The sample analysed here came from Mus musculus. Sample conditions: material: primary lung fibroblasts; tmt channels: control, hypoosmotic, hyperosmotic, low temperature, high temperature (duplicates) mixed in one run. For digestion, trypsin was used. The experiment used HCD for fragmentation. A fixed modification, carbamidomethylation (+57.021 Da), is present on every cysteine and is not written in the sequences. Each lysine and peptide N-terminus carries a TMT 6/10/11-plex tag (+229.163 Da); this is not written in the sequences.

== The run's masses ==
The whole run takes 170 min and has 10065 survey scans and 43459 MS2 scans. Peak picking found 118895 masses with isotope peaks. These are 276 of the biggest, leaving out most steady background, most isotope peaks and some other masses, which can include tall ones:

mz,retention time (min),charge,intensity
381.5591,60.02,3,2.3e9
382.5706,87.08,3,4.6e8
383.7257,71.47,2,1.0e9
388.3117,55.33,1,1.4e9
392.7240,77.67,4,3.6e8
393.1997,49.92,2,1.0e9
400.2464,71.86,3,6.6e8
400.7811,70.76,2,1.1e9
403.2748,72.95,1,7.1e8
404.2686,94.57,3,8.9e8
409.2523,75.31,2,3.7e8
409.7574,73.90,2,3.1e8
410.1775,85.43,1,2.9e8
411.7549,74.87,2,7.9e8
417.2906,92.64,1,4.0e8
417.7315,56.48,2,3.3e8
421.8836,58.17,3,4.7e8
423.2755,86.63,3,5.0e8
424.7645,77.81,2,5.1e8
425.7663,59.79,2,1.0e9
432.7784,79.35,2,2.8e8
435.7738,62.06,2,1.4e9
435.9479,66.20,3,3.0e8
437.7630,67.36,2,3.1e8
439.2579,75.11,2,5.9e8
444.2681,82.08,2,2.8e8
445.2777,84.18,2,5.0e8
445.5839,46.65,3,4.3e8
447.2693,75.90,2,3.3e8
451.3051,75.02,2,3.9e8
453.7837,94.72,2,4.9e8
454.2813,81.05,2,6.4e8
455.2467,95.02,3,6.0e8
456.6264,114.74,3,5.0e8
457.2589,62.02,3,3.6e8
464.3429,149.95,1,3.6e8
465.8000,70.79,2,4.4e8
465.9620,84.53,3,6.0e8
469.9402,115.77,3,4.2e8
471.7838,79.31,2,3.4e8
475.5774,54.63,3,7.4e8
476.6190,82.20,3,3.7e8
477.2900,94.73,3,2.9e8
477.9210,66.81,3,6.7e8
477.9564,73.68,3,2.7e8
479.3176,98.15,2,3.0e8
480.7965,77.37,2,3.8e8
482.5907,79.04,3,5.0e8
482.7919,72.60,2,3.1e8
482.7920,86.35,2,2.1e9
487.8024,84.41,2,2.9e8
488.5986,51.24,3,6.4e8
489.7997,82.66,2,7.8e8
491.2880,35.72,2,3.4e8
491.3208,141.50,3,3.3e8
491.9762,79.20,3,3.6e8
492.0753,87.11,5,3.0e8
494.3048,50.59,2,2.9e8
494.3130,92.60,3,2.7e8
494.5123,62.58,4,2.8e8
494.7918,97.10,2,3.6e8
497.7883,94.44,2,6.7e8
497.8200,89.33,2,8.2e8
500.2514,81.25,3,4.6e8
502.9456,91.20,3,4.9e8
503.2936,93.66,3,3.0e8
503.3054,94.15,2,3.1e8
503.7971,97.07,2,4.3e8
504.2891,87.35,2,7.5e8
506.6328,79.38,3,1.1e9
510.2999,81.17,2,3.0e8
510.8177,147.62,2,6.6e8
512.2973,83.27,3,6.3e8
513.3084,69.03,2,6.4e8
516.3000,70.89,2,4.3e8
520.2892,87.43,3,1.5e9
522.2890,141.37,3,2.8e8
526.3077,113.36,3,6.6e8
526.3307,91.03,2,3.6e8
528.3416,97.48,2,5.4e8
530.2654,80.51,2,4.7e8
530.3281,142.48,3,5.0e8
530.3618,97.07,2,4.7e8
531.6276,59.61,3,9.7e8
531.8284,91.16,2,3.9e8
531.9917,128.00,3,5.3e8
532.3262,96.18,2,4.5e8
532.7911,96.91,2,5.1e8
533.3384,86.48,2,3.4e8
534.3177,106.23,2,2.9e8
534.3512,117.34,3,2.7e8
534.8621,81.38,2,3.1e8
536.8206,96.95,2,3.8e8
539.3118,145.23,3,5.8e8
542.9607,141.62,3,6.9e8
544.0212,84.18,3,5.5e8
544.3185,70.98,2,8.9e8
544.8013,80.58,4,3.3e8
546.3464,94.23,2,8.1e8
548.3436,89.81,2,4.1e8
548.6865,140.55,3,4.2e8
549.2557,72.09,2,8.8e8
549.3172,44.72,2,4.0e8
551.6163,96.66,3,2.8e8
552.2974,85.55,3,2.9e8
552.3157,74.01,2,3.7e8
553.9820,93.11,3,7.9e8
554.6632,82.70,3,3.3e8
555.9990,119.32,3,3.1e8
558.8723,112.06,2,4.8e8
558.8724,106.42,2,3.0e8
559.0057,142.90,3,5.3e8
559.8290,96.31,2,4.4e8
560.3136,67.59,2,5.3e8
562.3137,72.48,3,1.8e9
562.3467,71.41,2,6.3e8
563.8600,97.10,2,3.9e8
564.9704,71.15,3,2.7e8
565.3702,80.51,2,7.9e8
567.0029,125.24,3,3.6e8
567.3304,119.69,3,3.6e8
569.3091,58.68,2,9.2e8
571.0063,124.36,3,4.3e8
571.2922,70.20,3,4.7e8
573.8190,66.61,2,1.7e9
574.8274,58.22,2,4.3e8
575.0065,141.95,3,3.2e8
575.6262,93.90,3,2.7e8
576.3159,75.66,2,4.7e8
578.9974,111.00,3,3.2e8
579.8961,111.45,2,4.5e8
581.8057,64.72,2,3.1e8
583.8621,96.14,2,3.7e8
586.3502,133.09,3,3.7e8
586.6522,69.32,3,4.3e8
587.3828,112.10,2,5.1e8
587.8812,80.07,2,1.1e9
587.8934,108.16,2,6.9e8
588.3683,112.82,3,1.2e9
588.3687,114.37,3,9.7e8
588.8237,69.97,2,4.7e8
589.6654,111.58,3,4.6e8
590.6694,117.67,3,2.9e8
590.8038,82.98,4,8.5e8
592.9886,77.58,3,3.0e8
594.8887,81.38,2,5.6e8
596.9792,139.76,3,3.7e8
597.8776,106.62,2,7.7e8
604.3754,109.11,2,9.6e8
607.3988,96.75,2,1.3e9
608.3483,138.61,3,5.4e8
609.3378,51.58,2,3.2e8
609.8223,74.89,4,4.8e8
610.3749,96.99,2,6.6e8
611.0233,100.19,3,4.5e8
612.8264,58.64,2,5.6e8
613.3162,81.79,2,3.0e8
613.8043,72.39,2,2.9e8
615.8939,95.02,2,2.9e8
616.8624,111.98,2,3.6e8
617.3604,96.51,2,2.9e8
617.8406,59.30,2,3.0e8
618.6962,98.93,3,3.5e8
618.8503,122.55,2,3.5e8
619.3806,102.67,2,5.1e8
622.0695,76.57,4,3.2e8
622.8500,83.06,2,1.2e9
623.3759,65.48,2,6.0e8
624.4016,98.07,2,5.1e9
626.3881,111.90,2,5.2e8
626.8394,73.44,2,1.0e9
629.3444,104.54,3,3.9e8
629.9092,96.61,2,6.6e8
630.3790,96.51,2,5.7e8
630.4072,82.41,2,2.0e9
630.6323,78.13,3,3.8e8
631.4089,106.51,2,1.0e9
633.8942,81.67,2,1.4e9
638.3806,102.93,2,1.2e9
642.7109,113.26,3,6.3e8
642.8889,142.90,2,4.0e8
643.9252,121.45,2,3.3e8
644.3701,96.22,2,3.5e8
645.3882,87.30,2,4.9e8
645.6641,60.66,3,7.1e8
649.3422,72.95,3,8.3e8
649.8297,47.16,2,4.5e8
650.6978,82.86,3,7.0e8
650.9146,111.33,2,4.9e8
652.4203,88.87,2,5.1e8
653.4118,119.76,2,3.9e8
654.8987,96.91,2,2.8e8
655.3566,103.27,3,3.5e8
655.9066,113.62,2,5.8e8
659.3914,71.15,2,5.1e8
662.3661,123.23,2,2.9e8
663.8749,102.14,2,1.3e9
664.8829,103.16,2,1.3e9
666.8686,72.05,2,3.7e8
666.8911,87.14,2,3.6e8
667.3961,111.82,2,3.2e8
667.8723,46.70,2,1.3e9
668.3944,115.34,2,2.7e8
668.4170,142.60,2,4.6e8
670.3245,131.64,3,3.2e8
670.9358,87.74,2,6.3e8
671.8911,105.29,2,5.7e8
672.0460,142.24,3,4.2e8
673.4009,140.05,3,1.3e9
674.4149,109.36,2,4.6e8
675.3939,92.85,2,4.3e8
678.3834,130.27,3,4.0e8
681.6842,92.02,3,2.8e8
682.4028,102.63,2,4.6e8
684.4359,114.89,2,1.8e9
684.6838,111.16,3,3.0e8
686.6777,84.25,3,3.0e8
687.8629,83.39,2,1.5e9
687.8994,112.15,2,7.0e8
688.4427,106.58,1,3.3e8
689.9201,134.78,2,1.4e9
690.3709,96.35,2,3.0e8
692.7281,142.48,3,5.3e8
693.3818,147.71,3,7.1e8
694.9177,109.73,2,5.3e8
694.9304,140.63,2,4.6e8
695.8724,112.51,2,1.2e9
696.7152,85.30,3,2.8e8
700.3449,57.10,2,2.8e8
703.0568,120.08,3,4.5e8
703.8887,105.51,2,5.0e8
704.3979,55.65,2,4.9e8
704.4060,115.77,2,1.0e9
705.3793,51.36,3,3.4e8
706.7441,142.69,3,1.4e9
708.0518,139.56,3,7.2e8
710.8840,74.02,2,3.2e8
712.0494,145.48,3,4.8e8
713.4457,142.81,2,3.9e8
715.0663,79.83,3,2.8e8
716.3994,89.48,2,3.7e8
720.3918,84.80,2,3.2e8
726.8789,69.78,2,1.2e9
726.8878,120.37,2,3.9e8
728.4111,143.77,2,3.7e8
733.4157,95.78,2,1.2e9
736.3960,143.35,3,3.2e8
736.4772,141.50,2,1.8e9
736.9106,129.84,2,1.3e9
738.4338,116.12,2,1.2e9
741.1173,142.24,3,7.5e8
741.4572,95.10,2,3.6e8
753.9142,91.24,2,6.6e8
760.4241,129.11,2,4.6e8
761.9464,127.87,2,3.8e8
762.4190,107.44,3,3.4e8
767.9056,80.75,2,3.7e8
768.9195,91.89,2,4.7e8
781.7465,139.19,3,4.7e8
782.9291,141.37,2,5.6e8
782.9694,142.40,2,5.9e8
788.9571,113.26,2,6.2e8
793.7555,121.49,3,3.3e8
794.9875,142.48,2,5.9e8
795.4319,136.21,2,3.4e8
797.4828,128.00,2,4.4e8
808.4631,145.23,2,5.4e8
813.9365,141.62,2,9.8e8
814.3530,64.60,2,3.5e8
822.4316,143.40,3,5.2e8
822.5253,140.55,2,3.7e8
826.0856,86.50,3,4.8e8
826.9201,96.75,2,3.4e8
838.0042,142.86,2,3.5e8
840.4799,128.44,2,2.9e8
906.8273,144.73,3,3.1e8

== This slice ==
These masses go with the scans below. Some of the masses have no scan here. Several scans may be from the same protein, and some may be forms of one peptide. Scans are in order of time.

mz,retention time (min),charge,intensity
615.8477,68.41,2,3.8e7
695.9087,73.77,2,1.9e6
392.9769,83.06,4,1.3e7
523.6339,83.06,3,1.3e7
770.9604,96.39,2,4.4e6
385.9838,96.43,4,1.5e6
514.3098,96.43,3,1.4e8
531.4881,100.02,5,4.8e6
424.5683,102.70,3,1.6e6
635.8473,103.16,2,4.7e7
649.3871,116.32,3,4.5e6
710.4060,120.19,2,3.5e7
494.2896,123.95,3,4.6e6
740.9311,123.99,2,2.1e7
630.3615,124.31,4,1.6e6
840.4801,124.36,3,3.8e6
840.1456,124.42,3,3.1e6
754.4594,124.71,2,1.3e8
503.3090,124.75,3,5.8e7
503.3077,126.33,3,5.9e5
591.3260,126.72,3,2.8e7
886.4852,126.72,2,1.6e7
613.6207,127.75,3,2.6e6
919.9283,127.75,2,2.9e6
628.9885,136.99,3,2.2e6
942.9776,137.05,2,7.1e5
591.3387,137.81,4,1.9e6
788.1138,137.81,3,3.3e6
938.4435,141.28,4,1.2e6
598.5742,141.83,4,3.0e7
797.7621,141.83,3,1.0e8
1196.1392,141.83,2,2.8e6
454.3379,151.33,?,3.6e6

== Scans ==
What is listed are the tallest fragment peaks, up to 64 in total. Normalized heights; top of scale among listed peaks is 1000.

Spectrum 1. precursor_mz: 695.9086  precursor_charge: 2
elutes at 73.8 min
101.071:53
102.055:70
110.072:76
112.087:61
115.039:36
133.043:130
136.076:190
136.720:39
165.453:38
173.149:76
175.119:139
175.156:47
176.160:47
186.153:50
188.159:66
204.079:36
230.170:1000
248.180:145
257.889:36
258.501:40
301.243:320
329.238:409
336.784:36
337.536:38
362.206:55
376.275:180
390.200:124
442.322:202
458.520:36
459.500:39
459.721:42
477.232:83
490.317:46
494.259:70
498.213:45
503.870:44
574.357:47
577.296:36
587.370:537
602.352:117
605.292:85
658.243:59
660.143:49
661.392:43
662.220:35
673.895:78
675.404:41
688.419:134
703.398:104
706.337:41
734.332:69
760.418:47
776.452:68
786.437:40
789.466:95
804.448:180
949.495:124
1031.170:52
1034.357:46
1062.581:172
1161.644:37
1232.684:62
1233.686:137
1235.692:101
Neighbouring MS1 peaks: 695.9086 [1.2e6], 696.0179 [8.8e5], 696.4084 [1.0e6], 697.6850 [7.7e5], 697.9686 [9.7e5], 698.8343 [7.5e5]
Proposed sequence: VLCTTPNK, 99%
Source protein: Motile sperm domain-containing protein 1 (Mospd1, Q8VEL0)
Explained peaks: 133.043 imm(C(cam)), 230.170 cleaved tag, 301.243 a1, 329.238 b1, 376.275 y1, 442.322 b2, 490.317 y2, 574.357 a3, 587.370 y3, 602.352 b3, 675.404 a4, 688.419 y4, 703.398 b4, 776.452 a5, 786.437 b5-H2O, 789.466 y5, 804.448 b5, 949.495 y6, 1062.581 y7

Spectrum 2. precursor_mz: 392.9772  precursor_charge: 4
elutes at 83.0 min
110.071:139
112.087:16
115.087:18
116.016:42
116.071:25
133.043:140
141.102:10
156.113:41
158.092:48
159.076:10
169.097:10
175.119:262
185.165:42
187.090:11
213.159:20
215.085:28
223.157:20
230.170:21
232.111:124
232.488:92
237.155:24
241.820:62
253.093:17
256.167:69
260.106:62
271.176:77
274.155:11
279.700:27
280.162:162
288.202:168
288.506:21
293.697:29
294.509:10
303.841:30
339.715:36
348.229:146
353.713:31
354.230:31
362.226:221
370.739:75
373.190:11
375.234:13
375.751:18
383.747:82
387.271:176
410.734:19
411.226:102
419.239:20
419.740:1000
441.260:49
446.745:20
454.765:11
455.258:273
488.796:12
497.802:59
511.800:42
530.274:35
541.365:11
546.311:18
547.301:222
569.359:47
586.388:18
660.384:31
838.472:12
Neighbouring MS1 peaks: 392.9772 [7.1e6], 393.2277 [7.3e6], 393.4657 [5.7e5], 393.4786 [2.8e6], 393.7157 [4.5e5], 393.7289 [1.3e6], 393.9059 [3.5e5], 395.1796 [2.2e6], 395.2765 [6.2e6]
Proposed sequence: RSLHDALCVIR, 60% or RSIHDALCVIR, 35%
Source protein: T-complex protein 1 subunit epsilon (Cct5, P80316) (or a close relative)
Explained peaks, assuming the first: 110.071 imm(H), 112.087 imm(R-NH3), 133.043 imm(C(cam)), 158.092 y1-NH3, 175.119 y1, 185.165 int VI-CO, 213.159 int VI, 230.170 cleaved tag, 232.111 int CV-CO, 237.155 b2^2, 241.820 b4^3, 253.093 int HD, 260.106 int CV, 271.176 y2-NH3, 274.155 y4^2, 280.162 b5^3, 288.202 y2, 293.697 b3^2, 303.841 b6^3, 353.713 b4-NH3^2, 362.226 b4^2, 373.190 int LCV, 387.271 y3, 410.734 b5-H2O^2, 411.226 b5-NH3^2, 419.740 b5^2, 446.745 b6-NH3^2, 455.258 b6^2, 511.800 b7^2, 530.274 y4-NH3, 547.301 y4, 569.359 b3-NH3, 586.388 b3, 660.384 y5, 838.472 b5

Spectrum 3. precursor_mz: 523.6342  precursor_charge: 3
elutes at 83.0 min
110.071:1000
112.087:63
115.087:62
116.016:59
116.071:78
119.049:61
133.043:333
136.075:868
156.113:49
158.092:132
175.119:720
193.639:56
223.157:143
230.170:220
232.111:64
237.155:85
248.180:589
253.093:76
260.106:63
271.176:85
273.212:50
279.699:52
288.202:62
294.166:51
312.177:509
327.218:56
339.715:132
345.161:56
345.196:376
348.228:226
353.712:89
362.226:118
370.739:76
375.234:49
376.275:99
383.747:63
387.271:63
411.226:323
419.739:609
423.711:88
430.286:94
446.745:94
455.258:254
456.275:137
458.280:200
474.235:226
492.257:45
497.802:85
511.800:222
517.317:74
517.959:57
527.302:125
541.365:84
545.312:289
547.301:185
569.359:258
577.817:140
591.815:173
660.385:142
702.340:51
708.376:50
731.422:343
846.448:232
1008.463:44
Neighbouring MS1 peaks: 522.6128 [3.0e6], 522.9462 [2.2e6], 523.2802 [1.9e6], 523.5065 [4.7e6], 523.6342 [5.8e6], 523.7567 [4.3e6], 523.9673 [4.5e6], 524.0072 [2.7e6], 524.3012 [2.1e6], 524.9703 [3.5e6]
Proposed sequence: RSLHDALCVIR, 60% or RSIHDALCVIR, 35%
Source protein: T-complex protein 1 subunit epsilon (Cct5, P80316) (or a close relative)
Explained peaks, assuming the first: 110.071 imm(H), 112.087 imm(R-NH3), 133.043 imm(C(cam)), 158.092 y1-NH3, 175.119 y1, 193.639 b1^2, 230.170 cleaved tag, 232.111 int CV-CO, 237.155 b2^2, 253.093 int HD, 260.106 int CV, 271.176 y2-NH3, 288.202 y2, 345.161 int ALC, 353.712 b4-NH3^2, 362.226 b4^2, 387.271 y3, 411.226 b5-NH3^2, 419.739 b5^2, 446.745 b6-NH3^2, 455.258 b6^2, 456.275 b2-NH3, 492.257 y8^2, 511.800 b7^2, 517.959 precursor-NH3^3, 547.301 y4, 569.359 b3-NH3, 591.815 b8^2, 660.385 y5, 731.422 y6, 846.448 y7

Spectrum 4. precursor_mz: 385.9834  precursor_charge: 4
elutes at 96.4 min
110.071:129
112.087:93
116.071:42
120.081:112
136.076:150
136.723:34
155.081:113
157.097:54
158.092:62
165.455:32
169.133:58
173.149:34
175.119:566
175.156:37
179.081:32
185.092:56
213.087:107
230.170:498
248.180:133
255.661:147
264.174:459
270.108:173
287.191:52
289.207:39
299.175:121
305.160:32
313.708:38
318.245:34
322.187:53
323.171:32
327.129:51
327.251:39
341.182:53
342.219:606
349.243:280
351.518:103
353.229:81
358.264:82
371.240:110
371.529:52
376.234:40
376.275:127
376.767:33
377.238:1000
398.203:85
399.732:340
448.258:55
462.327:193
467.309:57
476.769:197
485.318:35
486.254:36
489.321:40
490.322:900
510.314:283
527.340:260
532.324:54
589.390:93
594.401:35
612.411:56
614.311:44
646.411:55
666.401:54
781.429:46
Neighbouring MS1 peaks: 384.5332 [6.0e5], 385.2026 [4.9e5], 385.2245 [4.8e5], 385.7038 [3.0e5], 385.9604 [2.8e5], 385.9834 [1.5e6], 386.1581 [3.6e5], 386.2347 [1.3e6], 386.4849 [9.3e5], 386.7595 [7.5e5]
Proposed sequence: FLVGPDGVPVRR, 99%
Source protein: Glutathione peroxidase 1 (Gpx1, P11352)
Explained peaks: 112.087 imm(R-NH3), 120.081 imm(F), 155.081 int GP, 157.097 int VG, 158.092 y1-NH3, 175.119 y1, 185.092 int PD-CO, 213.087 int PD, 230.170 cleaved tag, 255.661 y4-NH3^2, 264.174 y4^2, 270.108 int GPD, 299.175 y8^3, 313.708 y5^2, 327.129 int GPDG, 342.219 y6^2, 349.243 a1, 353.229 int PVR, 377.238 b1, 399.732 y7^2, 448.258 y8^2, 462.327 a2, 476.769 y9^2, 490.322 b2, 510.314 y4-NH3, 527.340 y4, 589.390 b3, 646.411 b4, 666.401 y6-NH3, 781.429 y7-NH3

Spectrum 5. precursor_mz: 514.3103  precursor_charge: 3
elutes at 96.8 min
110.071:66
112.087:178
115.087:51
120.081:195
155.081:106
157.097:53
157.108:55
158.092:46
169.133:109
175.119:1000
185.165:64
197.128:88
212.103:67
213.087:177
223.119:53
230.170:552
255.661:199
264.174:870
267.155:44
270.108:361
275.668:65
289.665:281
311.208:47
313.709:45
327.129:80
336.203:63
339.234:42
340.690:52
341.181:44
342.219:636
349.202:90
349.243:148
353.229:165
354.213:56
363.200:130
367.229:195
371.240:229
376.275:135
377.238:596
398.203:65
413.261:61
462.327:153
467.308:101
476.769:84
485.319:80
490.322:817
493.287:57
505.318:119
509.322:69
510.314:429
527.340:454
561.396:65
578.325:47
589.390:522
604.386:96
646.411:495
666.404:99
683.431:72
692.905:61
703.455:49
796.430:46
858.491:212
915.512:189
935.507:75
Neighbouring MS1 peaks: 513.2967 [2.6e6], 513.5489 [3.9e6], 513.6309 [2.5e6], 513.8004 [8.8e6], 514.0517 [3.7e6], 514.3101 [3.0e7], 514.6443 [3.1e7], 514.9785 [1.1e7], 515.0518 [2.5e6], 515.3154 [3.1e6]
Same neutral mass as scan 4, in a different charge state and at about the same time. Shared peaks include scan 4's b3, b4, y1, y4, y4^2, y5^2, y6^2 and y9^2.
Proposed sequence: FLVGPDGVPVRR, 99%
Source protein: Glutathione peroxidase 1 (Gpx1, P11352)
Explained peaks: 112.087 imm(R-NH3), 120.081 imm(F), 155.081 int GP, 157.097 int VG, 157.108 y1-H2O, 158.092 y1-NH3, 169.133 int VP-CO, 175.119 y1, 197.128 int VP, 213.087 int PD, 230.170 cleaved tag, 255.661 y4-NH3^2, 264.174 y4^2, 270.108 int GPD, 313.709 y5^2, 327.129 int GPDG, 342.219 y6^2, 349.243 a1, 353.229 int PVR, 377.238 b1, 413.261 y3-NH3, 462.327 a2, 476.769 y9^2, 490.322 b2, 510.314 y4-NH3, 527.340 y4, 561.396 a3, 589.390 b3, 646.411 b4, 666.404 y6-NH3, 683.431 y6, 858.491 b6, 915.512 b7, 935.507 y9-NH3

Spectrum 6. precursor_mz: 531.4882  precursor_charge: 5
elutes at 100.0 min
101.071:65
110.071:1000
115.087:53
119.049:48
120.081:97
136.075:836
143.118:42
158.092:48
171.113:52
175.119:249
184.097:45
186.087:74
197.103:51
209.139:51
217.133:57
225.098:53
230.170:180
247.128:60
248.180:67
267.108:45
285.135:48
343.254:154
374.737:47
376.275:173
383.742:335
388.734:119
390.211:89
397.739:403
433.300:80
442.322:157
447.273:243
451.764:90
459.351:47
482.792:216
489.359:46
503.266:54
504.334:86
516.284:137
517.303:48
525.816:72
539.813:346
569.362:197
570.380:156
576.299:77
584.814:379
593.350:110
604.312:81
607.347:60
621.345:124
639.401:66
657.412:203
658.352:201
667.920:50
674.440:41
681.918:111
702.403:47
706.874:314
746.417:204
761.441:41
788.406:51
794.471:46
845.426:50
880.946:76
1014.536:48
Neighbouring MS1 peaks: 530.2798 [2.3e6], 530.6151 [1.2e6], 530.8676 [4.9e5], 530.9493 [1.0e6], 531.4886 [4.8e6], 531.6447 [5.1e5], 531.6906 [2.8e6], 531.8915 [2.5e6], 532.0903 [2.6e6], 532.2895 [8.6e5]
Proposed sequence: LVQSHVANYPFHERPPTYLR, 99%
Source protein: Lipase maturation factor 2 (Lmf2, Q8C3X8)
Explained peaks: 101.071 imm(Q), 110.071 imm(H), 120.081 imm(F), 136.075 imm(Y), 143.118 int VA-CO, 158.092 y1-NH3, 171.113 int VA, 175.119 y1, 186.087 int AN, 197.103 int SH-CO, 225.098 int SH, 230.170 cleaved tag, 267.108 int HE, 285.135 int FH, 343.254 b1, 388.734 b5-H2O^2, 390.211 y9^3, 397.739 b5^2, 442.322 b2, 447.273 b6^2, 451.764 y7^2, 482.792 b7^2, 516.284 y8^2, 539.813 b8^2, 570.380 b3, 576.299 y9-NH3^2, 584.814 y9^2, 621.345 b9^2, 639.401 b4-H2O, 657.412 b4, 658.352 y10^2, 706.874 y11^2, 746.417 y6, 788.406 y12^2, 794.471 b5, 845.426 y13^2, 880.946 y14^2, 1014.536 y8-NH3

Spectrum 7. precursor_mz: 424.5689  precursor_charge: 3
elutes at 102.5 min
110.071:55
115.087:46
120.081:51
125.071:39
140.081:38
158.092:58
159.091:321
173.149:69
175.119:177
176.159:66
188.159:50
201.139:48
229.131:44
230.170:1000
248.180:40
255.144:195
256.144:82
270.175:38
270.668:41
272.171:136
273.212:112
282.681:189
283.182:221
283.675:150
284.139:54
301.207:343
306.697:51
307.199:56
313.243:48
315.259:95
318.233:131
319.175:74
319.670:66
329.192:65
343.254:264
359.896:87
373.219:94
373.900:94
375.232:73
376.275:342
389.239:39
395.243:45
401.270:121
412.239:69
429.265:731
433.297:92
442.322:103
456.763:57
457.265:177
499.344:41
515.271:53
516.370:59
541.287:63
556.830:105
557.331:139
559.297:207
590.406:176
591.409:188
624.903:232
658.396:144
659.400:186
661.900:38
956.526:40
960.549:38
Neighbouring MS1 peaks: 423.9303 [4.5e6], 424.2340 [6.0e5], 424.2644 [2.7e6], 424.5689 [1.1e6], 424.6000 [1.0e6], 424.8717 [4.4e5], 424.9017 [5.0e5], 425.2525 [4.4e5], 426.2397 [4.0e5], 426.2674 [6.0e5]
Proposed sequence: AQPWWTPR via the M+1 peak, 99%
Source protein: Aspartyl/asparaginyl beta-hydroxylase (Asph, Q8BSY0)
Explained peaks: 158.092 y1-NH3, 159.091 imm(W), 175.119 y1, 230.170 cleaved tag, 255.144 y2-NH3, 272.171 y2, 273.212 a1, 301.207 b1, 373.219 y3, 401.270 a2, 412.239 b2-NH3, 429.265 b2, 541.287 y4-H2O, 559.297 y4

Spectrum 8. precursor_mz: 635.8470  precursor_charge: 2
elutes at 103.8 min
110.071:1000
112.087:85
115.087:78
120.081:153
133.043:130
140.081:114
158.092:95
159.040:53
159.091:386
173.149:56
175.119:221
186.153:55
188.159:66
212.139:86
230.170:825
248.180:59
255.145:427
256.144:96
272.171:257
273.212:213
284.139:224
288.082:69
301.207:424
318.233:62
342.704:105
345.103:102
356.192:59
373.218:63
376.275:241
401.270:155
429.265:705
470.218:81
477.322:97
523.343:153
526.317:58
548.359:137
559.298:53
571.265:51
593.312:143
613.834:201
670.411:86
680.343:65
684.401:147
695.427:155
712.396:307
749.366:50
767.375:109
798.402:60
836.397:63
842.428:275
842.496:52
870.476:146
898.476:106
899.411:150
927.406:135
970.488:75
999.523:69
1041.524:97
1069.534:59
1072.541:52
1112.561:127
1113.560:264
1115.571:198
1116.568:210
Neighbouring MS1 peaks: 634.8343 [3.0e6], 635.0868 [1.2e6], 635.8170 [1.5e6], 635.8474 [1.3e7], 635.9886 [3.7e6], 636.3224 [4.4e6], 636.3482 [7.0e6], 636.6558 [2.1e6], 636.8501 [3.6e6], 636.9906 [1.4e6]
Proposed sequence: AQPWWTPR, 99%
Source protein: Aspartyl/asparaginyl beta-hydroxylase (Asph, Q8BSY0)
Explained peaks: 112.087 imm(R-NH3), 158.092 y1-NH3, 159.091 imm(W), 175.119 y1, 230.170 cleaved tag, 255.145 y2-NH3, 272.171 y2, 273.212 a1, 301.207 b1, 356.192 y3-NH3, 373.218 y3, 401.270 a2, 429.265 b2, 470.218 int PWW, 526.317 b3, 559.298 y4, 571.265 int PWWT, 684.401 a4, 712.396 b4, 842.428 y6, 870.476 a5, 898.476 b5, 970.488 y7, 999.523 b6

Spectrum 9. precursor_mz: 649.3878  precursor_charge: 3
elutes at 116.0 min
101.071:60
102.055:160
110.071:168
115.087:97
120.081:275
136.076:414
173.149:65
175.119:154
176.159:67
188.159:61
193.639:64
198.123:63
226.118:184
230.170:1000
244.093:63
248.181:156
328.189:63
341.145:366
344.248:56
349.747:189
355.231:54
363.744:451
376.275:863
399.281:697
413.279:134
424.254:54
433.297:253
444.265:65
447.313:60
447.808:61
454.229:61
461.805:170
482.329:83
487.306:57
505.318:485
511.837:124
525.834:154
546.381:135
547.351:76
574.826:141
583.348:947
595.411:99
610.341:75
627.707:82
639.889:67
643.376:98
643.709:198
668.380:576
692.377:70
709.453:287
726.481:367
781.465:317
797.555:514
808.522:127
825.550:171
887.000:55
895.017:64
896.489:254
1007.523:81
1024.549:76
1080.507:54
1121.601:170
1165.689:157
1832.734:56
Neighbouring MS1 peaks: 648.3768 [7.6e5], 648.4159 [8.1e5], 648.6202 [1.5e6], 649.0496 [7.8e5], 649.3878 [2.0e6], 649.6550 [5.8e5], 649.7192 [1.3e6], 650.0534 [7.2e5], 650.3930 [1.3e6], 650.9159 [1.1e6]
Proposed sequence: RILNVPQDLYEK, 99%
Source protein: Acetyl-CoA carboxylase 1 (Acaca, Q5SWU9)
Explained peaks: 101.071 imm(Q), 102.055 imm(E), 136.076 imm(Y), 193.639 b1^2, 198.123 int PQ-CO, 226.118 int PQ, 230.170 cleaved tag, 244.093 int QD, 341.145 int PQD, 355.231 b4-NH3^2, 363.744 b4^2, 376.275 y1, 413.279 b5^2, 424.254 int LNVP, 454.229 int PQDL, 461.805 b6^2, 482.329 b2-NH3, 487.306 y2-H2O, 505.318 y2, 525.834 b7^2, 583.348 b8^2, 595.411 b3-NH3, 639.889 b9^2, 643.709 precursor-NH3^3, 668.380 y3, 709.453 b4-NH3, 726.481 b4, 781.465 y4, 797.555 a5, 808.522 b5-NH3, 825.550 b5, 896.489 y5, 1007.523 y6-NH3, 1024.549 y6, 1121.601 y7, 1165.689 b8

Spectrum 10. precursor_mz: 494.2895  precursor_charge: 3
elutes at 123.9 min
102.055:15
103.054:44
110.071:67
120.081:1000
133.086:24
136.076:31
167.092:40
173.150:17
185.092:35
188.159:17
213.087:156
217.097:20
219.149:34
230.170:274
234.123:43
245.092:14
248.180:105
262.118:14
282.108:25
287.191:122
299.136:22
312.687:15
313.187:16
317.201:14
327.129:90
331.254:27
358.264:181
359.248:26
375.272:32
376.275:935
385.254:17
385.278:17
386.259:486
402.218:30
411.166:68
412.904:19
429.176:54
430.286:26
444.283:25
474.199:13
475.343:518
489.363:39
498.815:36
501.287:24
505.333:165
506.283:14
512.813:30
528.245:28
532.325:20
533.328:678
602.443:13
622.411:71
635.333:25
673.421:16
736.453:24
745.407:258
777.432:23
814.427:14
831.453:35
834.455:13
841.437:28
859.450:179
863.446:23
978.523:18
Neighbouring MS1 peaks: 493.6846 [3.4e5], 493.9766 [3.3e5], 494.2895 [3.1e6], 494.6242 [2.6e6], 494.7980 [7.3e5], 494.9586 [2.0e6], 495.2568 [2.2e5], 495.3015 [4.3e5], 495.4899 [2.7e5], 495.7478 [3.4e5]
Proposed sequence: GVFPDNFVK, 99%
Source protein: SH3 domain-containing kinase-binding protein 1 (Sh3kbp1, Q8R550)
Explained peaks: 120.081 imm(F), 185.092 int PD-CO, 213.087 int PD, 230.170 cleaved tag, 234.123 int NF-CO, 262.118 int NF, 287.191 b1, 327.129 int PDN, 358.264 a2, 359.248 y1-NH3, 376.275 y1, 386.259 b2, 474.199 int FPDN, 475.343 y2, 505.333 a3, 533.328 b3, 622.411 y3, 736.453 y4, 745.407 b5, 831.453 a6, 834.455 y5-NH3, 841.437 b6-H2O, 859.450 b6

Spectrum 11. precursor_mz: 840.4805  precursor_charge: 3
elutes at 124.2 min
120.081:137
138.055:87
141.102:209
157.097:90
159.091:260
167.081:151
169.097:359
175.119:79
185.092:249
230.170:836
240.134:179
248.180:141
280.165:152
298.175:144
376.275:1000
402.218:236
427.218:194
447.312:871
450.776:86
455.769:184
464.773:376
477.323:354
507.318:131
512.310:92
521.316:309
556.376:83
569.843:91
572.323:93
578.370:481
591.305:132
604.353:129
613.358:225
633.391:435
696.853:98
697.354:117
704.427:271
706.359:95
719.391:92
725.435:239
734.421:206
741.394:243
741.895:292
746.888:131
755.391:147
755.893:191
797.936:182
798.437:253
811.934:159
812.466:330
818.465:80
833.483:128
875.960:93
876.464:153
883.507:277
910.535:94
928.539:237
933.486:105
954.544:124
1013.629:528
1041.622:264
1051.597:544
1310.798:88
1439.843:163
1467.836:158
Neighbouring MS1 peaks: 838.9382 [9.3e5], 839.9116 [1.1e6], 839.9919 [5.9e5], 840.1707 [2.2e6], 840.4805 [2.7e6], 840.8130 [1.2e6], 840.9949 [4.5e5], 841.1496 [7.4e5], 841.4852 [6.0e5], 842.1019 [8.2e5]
Proposed sequence: RGIPSTSIPSLEPAASFTTK via the M+1 peak, 99%
Source protein: Phosphatase and actin regulator 4 (Phactr4, Q501J7)
Explained peaks: 120.081 imm(F), 141.102 int PA-CO, 157.097 int PS-CO, 167.081 int PS-H2O, 169.097 int PA, 185.092 int PS, 230.170 cleaved tag, 240.134 int PAA, 280.165 int IPS-H2O, 298.175 int IPS, 376.275 y1, 427.218 int PSLE, 455.769 b7-H2O^2, 464.773 b7^2, 477.323 y2, 512.310 b8-H2O^2, 521.316 b8^2, 556.376 b3, 569.843 b9^2, 578.370 y3, 604.353 b10-H2O^2, 613.358 b10^2, 725.435 y4, 734.421 b12^2, 812.466 y5, 818.465 b14^2, 883.507 y6, 910.535 b7-H2O, 928.539 b7, 954.544 y7, 1013.629 a8, 1041.622 b8, 1051.597 y8, 1439.843 a12, 1467.836 b12

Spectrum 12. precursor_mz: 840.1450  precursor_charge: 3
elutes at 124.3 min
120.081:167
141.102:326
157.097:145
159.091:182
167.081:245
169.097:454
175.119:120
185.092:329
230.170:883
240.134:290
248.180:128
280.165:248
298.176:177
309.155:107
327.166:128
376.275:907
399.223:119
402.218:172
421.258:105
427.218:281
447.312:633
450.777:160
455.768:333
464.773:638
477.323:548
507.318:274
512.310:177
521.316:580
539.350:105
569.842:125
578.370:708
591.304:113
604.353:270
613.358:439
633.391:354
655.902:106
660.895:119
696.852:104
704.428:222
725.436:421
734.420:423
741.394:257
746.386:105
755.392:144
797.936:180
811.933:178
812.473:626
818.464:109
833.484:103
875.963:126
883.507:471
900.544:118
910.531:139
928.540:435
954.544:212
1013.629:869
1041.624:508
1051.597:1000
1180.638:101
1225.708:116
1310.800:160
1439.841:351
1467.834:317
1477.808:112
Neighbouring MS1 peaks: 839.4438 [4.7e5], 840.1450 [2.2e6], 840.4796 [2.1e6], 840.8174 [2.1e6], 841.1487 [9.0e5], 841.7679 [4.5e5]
Proposed sequence: RGIPSTSIPSLEPAASFTTK, 99%
Source protein: Phosphatase and actin regulator 4 (Phactr4, Q501J7)
Explained peaks: 120.081 imm(F), 141.102 int PA-CO, 157.097 int PS-CO, 167.081 int PS-H2O, 169.097 int PA, 185.092 int PS, 230.170 cleaved tag, 240.134 int PAA, 280.165 int IPS-H2O, 298.176 int IPS, 327.166 int PAAS, 376.275 y1, 399.223 int IPST, 421.258 b6^2, 427.218 int PSLE, 455.768 b7-H2O^2, 464.773 b7^2, 477.323 y2, 512.310 b8-H2O^2, 521.316 b8^2, 539.350 b3-NH3, 569.842 b9^2, 578.370 y3, 604.353 b10-H2O^2, 613.358 b10^2, 660.895 b11-H2O^2, 725.436 y4, 734.420 b12^2, 812.473 y5, 818.464 b14^2, 883.507 y6, 900.544 a7, 910.531 b7-H2O, 928.540 b7, 954.544 y7, 1013.629 a8, 1041.624 b8, 1051.597 y8, 1180.638 y9, 1225.708 b10, 1439.841 a12, 1467.834 b12, 1477.808 y12

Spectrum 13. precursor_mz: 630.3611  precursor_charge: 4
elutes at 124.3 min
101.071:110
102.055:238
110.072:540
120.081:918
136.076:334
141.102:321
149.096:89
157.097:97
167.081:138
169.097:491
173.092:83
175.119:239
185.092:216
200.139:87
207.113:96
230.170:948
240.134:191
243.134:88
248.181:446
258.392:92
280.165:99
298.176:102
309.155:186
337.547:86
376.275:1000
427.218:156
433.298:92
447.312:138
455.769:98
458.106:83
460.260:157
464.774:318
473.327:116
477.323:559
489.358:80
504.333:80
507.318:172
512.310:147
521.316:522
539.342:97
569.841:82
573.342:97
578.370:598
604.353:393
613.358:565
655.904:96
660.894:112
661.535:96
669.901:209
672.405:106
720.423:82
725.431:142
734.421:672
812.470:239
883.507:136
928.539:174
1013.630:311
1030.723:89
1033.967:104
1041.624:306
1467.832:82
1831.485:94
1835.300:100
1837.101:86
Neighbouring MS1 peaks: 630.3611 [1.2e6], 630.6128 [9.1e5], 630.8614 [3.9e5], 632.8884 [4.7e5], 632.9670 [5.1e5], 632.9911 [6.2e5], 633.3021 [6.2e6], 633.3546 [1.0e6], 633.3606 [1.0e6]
The same neutral mass as scan 12, at another charge and at about the same time. The peaks in common include that scan's b10^2, b12, b12^2, y1, y2, y3, y5 and y6.
Proposed sequence: RGIPSTSIPSLEPAASFTTK, 99%
Source protein: Phosphatase and actin regulator 4 (Phactr4, Q501J7)
Explained peaks: 102.055 imm(E), 120.081 imm(F), 141.102 int PA-CO, 157.097 int PS-CO, 167.081 int PS-H2O, 169.097 int PA, 185.092 int PS, 230.170 cleaved tag, 240.134 int PAA, 243.134 int LE, 280.165 int IPS-H2O, 298.176 int IPS, 376.275 y1, 427.218 int PSLE, 455.769 b7-H2O^2, 464.774 b7^2, 477.323 y2, 512.310 b8-H2O^2, 521.316 b8^2, 569.841 b9^2, 578.370 y3, 604.353 b10-H2O^2, 613.358 b10^2, 660.894 b11-H2O^2, 669.901 b11^2, 734.421 b12^2, 812.470 y5, 883.507 y6, 928.539 b7, 1013.630 a8, 1041.624 b8, 1467.832 b12

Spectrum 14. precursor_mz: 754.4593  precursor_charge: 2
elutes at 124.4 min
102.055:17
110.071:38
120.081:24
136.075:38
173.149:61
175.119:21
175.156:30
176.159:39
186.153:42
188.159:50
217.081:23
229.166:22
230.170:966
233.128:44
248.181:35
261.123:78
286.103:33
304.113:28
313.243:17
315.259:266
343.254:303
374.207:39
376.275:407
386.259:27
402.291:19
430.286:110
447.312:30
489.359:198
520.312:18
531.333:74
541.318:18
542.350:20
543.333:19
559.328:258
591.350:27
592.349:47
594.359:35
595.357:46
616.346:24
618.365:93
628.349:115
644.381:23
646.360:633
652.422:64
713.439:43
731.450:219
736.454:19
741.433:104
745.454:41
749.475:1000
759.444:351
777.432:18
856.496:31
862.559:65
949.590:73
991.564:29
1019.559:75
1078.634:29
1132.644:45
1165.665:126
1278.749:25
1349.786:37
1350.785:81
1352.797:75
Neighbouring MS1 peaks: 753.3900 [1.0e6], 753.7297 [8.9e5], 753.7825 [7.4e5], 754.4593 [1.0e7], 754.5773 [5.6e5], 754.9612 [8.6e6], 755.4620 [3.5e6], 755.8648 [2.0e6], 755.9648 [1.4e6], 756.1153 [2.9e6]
Proposed sequence: ISESIPYLK, 99%
Source protein: Aspartyl/asparaginyl beta-hydroxylase (Asph, Q8BSY0)
Explained peaks: 102.055 imm(E), 136.075 imm(Y), 217.081 int SE, 230.170 cleaved tag, 233.128 int PY-CO, 261.123 int PY, 286.103 int SES-H2O, 304.113 int SES, 315.259 a1, 343.254 b1, 374.207 int IPY, 376.275 y1, 402.291 a2, 430.286 b2, 489.359 y2, 531.333 a3, 541.318 b3-H2O, 559.328 b3, 618.365 a4, 628.349 b4-H2O, 646.360 b4, 652.422 y3, 731.450 a5, 741.433 b5-H2O, 745.454 precursor-H2O^2, 749.475 y4, 759.444 b5, 856.496 b6, 862.559 y5, 949.590 y6, 991.564 a7, 1019.559 b7, 1078.634 y7, 1132.644 b8, 1165.665 y8

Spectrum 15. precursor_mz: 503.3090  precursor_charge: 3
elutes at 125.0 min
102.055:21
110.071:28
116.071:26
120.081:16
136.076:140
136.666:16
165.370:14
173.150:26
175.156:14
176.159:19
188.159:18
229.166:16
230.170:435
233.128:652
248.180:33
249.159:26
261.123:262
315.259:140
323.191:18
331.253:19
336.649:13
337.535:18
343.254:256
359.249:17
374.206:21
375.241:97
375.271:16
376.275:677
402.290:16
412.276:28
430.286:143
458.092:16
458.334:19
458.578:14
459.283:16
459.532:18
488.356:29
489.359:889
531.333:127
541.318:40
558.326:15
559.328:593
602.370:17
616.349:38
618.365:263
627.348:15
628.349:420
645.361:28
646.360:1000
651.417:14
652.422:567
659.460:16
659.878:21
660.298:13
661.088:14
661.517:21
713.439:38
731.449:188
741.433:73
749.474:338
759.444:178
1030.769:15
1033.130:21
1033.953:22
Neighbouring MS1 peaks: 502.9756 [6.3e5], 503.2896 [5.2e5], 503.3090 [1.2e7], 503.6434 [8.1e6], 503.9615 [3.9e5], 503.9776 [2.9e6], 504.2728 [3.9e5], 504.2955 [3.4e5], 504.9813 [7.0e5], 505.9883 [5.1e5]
The same neutral mass as scan 14, in a different charge state. Shared peaks include that scan's b2, b3, b4, b5, y1, y2, y3 and y4.
Proposed sequence: ISESIPYLK, 99%
Source protein: Aspartyl/asparaginyl beta-hydroxylase (Asph, Q8BSY0)
Explained peaks: 102.055 imm(E), 136.076 imm(Y), 230.170 cleaved tag, 233.128 int PY-CO, 261.123 int PY, 315.259 a1, 343.254 b1, 359.249 y1-NH3, 374.206 int IPY, 375.241 y4^2, 376.275 y1, 402.290 a2, 412.276 b2-H2O, 430.286 b2, 489.359 y2, 531.333 a3, 541.318 b3-H2O, 559.328 b3, 618.365 a4, 628.349 b4-H2O, 646.360 b4, 652.422 y3, 731.449 a5, 741.433 b5-H2O, 749.474 y4, 759.444 b5

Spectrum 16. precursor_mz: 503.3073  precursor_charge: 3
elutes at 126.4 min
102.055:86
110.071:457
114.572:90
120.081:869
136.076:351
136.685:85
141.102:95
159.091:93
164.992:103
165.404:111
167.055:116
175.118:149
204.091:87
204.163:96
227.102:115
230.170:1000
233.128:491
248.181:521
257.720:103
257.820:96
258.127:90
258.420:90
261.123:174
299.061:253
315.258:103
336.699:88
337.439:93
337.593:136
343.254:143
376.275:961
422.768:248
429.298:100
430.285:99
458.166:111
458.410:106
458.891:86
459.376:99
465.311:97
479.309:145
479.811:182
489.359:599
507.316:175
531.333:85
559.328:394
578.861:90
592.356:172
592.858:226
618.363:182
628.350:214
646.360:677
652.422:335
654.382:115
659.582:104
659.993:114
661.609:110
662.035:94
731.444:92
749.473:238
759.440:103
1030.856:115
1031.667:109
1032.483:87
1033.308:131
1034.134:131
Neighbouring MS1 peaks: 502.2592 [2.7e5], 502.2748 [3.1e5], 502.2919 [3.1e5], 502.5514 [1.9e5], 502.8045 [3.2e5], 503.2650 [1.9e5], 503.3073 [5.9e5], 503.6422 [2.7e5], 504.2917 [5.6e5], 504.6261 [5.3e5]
Same neutral mass as scan 14, at another charge, but 2 min later. The peaks in common include scan 14's b2, b3, b4, b5, y1, y2, y3 and y4.
Proposed sequence: ISESIPYLK, 99%
Source protein: Aspartyl/asparaginyl beta-hydroxylase (Asph, Q8BSY0)
Explained peaks: 102.055 imm(E), 136.076 imm(Y), 230.170 cleaved tag, 315.258 a1, 343.254 b1, 376.275 y1, 430.285 b2, 489.359 y2, 531.333 a3, 559.328 b3, 618.363 a4, 628.350 b4-H2O, 646.360 b4, 652.422 y3, 731.444 a5, 749.473 y4, 759.440 b5

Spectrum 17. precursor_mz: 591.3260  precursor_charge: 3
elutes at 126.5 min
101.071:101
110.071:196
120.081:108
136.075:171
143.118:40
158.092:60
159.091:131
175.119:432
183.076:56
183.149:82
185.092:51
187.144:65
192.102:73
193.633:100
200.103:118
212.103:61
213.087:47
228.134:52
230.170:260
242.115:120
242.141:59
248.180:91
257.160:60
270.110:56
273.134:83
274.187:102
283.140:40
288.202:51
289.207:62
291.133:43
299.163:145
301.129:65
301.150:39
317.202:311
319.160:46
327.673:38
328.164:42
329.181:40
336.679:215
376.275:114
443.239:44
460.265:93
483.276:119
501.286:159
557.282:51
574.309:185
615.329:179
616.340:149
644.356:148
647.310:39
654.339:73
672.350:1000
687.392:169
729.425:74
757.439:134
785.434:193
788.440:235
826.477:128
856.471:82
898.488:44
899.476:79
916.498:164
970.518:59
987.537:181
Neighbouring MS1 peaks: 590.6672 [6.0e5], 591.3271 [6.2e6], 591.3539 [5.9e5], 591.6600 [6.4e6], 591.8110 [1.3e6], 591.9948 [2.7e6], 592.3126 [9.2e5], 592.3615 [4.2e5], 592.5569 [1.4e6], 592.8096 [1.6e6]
Proposed sequence: SPSNGLAQTLNWVR, 99%
Source protein: Lipase maturation factor 2 (Lmf2, Q8C3X8)
Explained peaks: 101.071 imm(Q), 158.092 y1-NH3, 159.091 imm(W), 175.119 y1, 185.092 int PS, 200.103 int AQ, 228.134 int LN, 230.170 cleaved tag, 257.160 y2-NH3, 273.134 int NW-CO, 274.187 y2, 283.140 int AQT-H2O, 289.207 a1, 301.129 int NW, 301.150 int AQT, 317.202 b1, 329.181 int TLN, 443.239 y3-NH3, 460.265 y3, 483.276 b3-H2O, 501.286 b3, 557.282 y4-NH3, 574.309 y4, 615.329 b4, 644.356 a5, 654.339 b5-H2O, 672.350 b5, 687.392 y5, 757.439 a6, 785.434 b6, 788.440 y6, 856.471 b7, 898.488 y7-H2O, 899.476 y7-NH3, 916.498 y7, 970.518 y8-NH3, 987.537 y8

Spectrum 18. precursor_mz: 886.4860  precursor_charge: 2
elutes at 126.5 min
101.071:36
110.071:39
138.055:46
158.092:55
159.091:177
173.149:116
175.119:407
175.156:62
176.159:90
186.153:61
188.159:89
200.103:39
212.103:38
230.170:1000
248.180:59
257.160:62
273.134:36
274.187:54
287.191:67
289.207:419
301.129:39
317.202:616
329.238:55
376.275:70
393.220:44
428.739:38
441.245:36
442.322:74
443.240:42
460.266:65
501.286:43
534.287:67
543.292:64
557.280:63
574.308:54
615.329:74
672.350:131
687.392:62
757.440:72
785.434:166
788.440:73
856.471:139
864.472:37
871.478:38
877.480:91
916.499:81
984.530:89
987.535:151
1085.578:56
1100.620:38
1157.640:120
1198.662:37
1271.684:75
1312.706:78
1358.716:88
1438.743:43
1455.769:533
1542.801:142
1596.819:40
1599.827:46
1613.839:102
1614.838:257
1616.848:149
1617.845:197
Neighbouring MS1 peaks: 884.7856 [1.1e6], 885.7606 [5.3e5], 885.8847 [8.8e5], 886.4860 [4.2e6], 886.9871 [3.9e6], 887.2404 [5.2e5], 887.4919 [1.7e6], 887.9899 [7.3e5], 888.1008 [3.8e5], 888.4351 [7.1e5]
The same neutral mass as scan 17, in a different charge state and at about the same time. The peaks in common include scan 17's y1, y2, y3, y4, y5, y6, y7 and y8.
Proposed sequence: SPSNGLAQTLNWVR, 99%
Source protein: Lipase maturation factor 2 (Lmf2, Q8C3X8)
Explained peaks: 101.071 imm(Q), 158.092 y1-NH3, 159.091 imm(W), 175.119 y1, 200.103 int AQ, 230.170 cleaved tag, 257.160 y2-NH3, 273.134 int NW-CO, 274.187 y2, 289.207 a1, 301.129 int NW, 317.202 b1, 443.240 y3-NH3, 460.266 y3, 501.286 b3, 557.280 y4-NH3, 574.308 y4, 615.329 b4, 672.350 b5, 687.392 y5, 757.440 a6, 785.434 b6, 788.440 y6, 856.471 b7, 877.480 precursor-H2O^2, 916.499 y7, 984.530 b8, 987.535 y8, 1085.578 b9, 1100.620 y9, 1157.640 y10, 1198.662 b10, 1271.684 y11, 1312.706 b11, 1358.716 y12, 1438.743 y13-NH3, 1455.769 y13

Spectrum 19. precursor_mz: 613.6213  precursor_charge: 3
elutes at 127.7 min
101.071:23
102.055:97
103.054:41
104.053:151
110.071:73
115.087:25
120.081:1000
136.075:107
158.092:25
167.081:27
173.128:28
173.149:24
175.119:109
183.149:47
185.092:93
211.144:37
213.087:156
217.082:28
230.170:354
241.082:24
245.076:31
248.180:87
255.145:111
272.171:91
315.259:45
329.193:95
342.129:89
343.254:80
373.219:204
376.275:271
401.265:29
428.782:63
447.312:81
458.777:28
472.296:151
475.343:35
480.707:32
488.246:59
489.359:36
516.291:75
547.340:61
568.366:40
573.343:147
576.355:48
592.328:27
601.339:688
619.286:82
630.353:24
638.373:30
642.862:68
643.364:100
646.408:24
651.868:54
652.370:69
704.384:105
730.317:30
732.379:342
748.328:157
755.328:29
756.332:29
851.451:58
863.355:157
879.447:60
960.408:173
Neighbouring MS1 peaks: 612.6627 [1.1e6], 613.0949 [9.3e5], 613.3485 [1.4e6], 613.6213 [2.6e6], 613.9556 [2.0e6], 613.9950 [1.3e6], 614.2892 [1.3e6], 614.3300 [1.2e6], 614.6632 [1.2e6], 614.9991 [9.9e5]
Proposed sequence: LEEMFPDEMDTPR, 99%
Source protein: Pre-rRNA-processing protein TSR1 homolog (Tsr1, Q5SWD9)
Explained peaks: 102.055 imm(E), 104.053 imm(M), 120.081 imm(F), 158.092 y1-NH3, 175.119 y1, 185.092 int PD-CO, 213.087 int PD, 217.082 int DT, 230.170 cleaved tag, 245.076 int DE, 255.145 y2-NH3, 272.171 y2, 315.259 a1, 342.129 int PDE, 343.254 b1, 373.219 y3, 472.296 b2, 480.707 y8^2, 488.246 y4, 573.343 a3, 601.339 b3, 619.286 y5, 704.384 a4, 730.317 y6-H2O, 732.379 b4, 748.328 y6, 851.451 a5, 863.355 y7, 879.447 b5, 960.408 y8

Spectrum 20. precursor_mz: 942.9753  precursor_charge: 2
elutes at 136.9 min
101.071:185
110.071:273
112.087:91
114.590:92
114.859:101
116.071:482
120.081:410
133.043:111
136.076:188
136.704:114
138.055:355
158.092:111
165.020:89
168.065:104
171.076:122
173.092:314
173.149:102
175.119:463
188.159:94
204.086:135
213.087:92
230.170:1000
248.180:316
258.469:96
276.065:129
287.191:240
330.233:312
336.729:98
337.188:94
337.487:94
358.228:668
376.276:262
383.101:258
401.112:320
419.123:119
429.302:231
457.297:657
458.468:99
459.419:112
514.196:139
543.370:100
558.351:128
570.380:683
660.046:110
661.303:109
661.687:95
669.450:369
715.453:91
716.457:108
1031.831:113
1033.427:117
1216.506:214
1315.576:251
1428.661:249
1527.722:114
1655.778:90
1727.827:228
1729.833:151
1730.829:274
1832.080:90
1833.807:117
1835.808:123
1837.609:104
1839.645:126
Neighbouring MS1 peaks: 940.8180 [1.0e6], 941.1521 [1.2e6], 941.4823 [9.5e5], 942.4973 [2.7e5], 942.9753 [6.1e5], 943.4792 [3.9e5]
Proposed sequence: GAVLVCDMSSNFLSR, 85%
Source protein: Phosphoserine aminotransferase (Psat1, Q99K85)
Explained peaks: 112.087 imm(R-NH3), 120.081 imm(F), 133.043 imm(C(cam)), 158.092 y1-NH3, 175.119 y1, 230.170 cleaved tag, 287.191 b1, 330.233 a2, 358.228 b2, 429.302 a3, 457.297 b3, 570.380 b4, 669.450 b5, 1216.506 y10, 1315.576 y11, 1428.661 y12, 1527.722 y13

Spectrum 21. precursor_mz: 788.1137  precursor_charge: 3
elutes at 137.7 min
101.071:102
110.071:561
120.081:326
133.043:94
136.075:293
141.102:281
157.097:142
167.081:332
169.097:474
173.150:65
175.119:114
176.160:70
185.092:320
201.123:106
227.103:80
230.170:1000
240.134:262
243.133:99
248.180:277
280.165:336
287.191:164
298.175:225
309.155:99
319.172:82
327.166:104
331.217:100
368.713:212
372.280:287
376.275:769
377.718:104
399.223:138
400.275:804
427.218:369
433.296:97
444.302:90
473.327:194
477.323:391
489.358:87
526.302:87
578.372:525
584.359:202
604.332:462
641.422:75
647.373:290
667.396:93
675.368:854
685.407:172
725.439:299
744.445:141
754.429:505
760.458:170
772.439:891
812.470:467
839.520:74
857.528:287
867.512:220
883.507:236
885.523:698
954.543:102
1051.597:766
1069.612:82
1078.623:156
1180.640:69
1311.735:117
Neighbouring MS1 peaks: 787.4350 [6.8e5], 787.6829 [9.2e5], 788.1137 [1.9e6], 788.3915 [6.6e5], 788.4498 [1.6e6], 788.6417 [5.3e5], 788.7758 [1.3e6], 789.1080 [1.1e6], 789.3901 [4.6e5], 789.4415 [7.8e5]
Against scan 12, this peptide measures about 156.09 Da lighter. Shared peaks include scan 12's y2, y3, y4, y5, y6, y7, y8 and y9. Shifted by that mass: that scan's b7 to 772.439 (b6 here), b8 to 885.523 (b7 here), b10 to 1069.612 (b9 here), b12 to 1311.735 (b11 here).
Proposed sequence: GIPSTSIPSLEPAASFTTK, 99%
Source protein: Phosphatase and actin regulator 4 (Phactr4, Q501J7)
Explained peaks: 120.081 imm(F), 141.102 int PA-CO, 157.097 int PS-CO, 167.081 int PS-H2O, 169.097 int PA, 185.092 int PS, 201.123 int SI, 227.103 int EP, 230.170 cleaved tag, 240.134 int PAA, 243.133 int LE, 280.165 int IPS-H2O, 287.191 b1, 298.175 int IPS, 327.166 int PAAS, 372.280 a2, 376.275 y1, 399.223 int IPST, 400.275 b2, 427.218 int PSLE, 477.323 y2, 526.302 y8^2, 578.372 y3, 584.359 b4, 667.396 b5-H2O, 685.407 b5, 725.439 y4, 744.445 a6, 754.429 b6-H2O, 772.439 b6, 812.470 y5, 857.528 a7, 867.512 b7-H2O, 883.507 y6, 885.523 b7, 954.543 y7, 1051.597 y8, 1069.612 b9, 1180.640 y9, 1311.735 b11

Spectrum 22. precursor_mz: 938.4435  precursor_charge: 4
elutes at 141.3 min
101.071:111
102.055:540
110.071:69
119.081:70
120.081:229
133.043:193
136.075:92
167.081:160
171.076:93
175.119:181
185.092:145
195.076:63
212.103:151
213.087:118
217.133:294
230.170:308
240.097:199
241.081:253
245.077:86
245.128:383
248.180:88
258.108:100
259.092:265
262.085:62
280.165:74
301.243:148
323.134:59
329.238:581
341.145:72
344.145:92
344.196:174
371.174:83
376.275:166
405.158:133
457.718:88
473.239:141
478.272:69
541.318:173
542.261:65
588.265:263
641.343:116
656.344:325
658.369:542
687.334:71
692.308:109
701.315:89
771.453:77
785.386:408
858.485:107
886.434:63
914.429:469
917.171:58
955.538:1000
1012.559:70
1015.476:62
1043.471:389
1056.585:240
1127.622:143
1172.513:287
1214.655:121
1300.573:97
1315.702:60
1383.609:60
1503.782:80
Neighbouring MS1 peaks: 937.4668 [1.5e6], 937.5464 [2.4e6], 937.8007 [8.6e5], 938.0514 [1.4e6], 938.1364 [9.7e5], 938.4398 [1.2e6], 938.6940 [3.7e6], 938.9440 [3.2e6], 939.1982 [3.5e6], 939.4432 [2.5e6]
Proposed sequence: VPDDEEEEQTCPFVEDVTSTSATPSLPLCLR, 99%
Source protein: Phosphatase and actin regulator 4 (Phactr4, Q501J7)
Explained peaks: 101.071 imm(Q), 102.055 imm(E), 120.081 imm(F), 133.043 imm(C(cam)), 167.081 int PS-H2O, 175.119 y1, 185.092 int PS, 213.087 int PD, 217.133 int PF-CO, 230.170 cleaved tag, 240.097 int EQ-H2O, 241.081 int EE-H2O, 245.077 int DE, 245.128 int PF, 258.108 int EQ, 259.092 int EE, 262.085 int TC, 301.243 a1, 329.238 b1, 344.145 int VED, 344.196 int PFV, 371.174 int PLC, 405.158 int CPF, 473.239 int PFVE, 478.272 y8^2, 541.318 b3, 588.265 int PFVED, 641.343 y5-NH3, 656.344 b4, 658.369 y5, 687.334 int PFVEDV, 771.453 y6, 785.386 b5, 858.485 y7, 886.434 a6, 914.429 b6, 955.538 y8, 1015.476 a7, 1043.471 b7, 1056.585 y9, 1127.622 y10, 1172.513 b8, 1214.655 y11, 1300.573 b9, 1315.702 y12, 1383.609 b10-H2O, 1503.782 y14

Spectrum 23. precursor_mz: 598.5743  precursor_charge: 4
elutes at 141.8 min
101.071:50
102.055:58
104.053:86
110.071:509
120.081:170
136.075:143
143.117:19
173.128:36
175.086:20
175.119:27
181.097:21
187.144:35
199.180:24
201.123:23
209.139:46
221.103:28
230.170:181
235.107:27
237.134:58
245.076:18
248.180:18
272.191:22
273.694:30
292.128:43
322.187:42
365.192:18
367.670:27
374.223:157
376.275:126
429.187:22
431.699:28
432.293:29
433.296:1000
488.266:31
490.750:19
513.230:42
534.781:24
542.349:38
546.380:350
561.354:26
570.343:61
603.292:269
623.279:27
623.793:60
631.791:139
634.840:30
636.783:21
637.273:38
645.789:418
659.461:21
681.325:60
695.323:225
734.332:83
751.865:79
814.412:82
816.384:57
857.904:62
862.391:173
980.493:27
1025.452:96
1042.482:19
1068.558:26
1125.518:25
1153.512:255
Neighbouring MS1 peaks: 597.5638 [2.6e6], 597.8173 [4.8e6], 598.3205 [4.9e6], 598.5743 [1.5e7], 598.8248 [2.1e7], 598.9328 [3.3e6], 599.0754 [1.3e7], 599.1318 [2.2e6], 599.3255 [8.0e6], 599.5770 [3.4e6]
Proposed sequence: GSNDMQYQHVIETLIGK, 99%
Source protein: T-complex protein 1 subunit epsilon (Cct5, P80316)
Explained peaks: 101.071 imm(Q), 102.055 imm(E), 104.053 imm(M), 110.071 imm(H), 136.075 imm(Y), 209.139 int HV-CO, 230.170 cleaved tag, 237.134 int HV, 273.694 y3^2, 292.128 int QY, 365.192 int QHV, 374.223 b2, 376.275 y1, 429.187 int YQH, 433.296 y2, 488.266 b3, 542.349 y8-H2O^2, 546.380 y3, 603.292 b4, 636.783 b9-H2O^2, 637.273 b9-NH3^2, 645.789 b9^2, 659.461 y4, 695.323 b10^2, 734.332 b5, 751.865 b11^2, 816.384 b12^2, 857.904 b13-H2O^2, 862.391 b6, 1025.452 b7, 1125.518 a8, 1153.512 b8

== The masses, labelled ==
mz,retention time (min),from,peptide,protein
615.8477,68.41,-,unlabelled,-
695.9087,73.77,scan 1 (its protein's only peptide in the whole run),VLCTTPNK,Mospd1 (rests on one peptide)
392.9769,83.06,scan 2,RSLHDALCVIR (I or L uncertain),Cct5 (or a close relative)
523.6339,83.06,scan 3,RSLHDALCVIR (I or L uncertain),Cct5 (or a close relative)
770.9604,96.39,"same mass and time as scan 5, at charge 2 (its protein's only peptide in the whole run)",FLVGPDGVPVRR,Gpx1 (rests on one peptide)
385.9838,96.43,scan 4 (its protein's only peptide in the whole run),FLVGPDGVPVRR,Gpx1 (rests on one peptide)
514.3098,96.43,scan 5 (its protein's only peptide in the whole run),FLVGPDGVPVRR,Gpx1 (rests on one peptide)
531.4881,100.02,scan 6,LVQSHVANYPFHERPPTYLR,Lmf2
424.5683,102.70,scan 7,AQPWWTPR via the M+1 peak,Asph
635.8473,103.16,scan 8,AQPWWTPR,Asph
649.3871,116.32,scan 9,RILNVPQDLYEK,Acaca
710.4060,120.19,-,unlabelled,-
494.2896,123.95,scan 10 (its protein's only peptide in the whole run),GVFPDNFVK,Sh3kbp1 (rests on one peptide)
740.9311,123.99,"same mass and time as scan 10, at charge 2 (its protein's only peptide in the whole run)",GVFPDNFVK,Sh3kbp1 (rests on one peptide)
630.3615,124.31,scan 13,RGIPSTSIPSLEPAASFTTK,Phactr4
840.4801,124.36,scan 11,RGIPSTSIPSLEPAASFTTK via the M+1 peak,Phactr4
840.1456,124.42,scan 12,RGIPSTSIPSLEPAASFTTK,Phactr4
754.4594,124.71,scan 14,ISESIPYLK,Asph
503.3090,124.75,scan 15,ISESIPYLK,Asph
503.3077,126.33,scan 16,ISESIPYLK,Asph
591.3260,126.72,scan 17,SPSNGLAQTLNWVR,Lmf2
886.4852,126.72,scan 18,SPSNGLAQTLNWVR,Lmf2
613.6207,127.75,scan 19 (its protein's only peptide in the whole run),LEEMFPDEMDTPR,Tsr1 (rests on one peptide)
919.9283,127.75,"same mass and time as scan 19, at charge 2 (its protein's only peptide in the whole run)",LEEMFPDEMDTPR,Tsr1 (rests on one peptide)
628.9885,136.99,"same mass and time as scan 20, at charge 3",GAVLVCDMSSNFLSR,Psat1
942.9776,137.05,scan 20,GAVLVCDMSSNFLSR,Psat1
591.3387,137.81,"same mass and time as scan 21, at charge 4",GIPSTSIPSLEPAASFTTK,Phactr4
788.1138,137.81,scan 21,GIPSTSIPSLEPAASFTTK,Phactr4
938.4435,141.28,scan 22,VPDDEEEEQTCPFVEDVTSTSATPSLPLCLR,Phactr4
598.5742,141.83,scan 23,GSNDMQYQHVIETLIGK,Cct5
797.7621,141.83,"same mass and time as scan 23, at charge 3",GSNDMQYQHVIETLIGK,Cct5
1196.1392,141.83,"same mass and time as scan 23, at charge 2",GSNDMQYQHVIETLIGK,Cct5
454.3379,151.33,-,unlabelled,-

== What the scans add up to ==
- Scans 2, 3 and 23: 2 peptides of T-complex protein 1 subunit epsilon (Cct5, P80316). These scans cover residues 400-410 and 497-513 of its 541 residues. 1 of the peptides could also come from a close relative.
- Scans 6, 17 and 18: 2 peptides of Lipase maturation factor 2 (Lmf2, Q8C3X8). These scans cover residues 538-557 and 613-626 of its 702 residues.
- Scans 7, 8, 14, 15 and 16: 2 peptides of Aspartyl/asparaginyl beta-hydroxylase (Asph, Q8BSY0). These scans cover residues 487-495 and 555-562 of its 741 residues.
- Scans 11, 12, 13, 21 and 22: 3 peptides of Phosphatase and actin regulator 4 (Phactr4, Q501J7). These scans cover residues 292-311 and 467-497 of its 694 residues.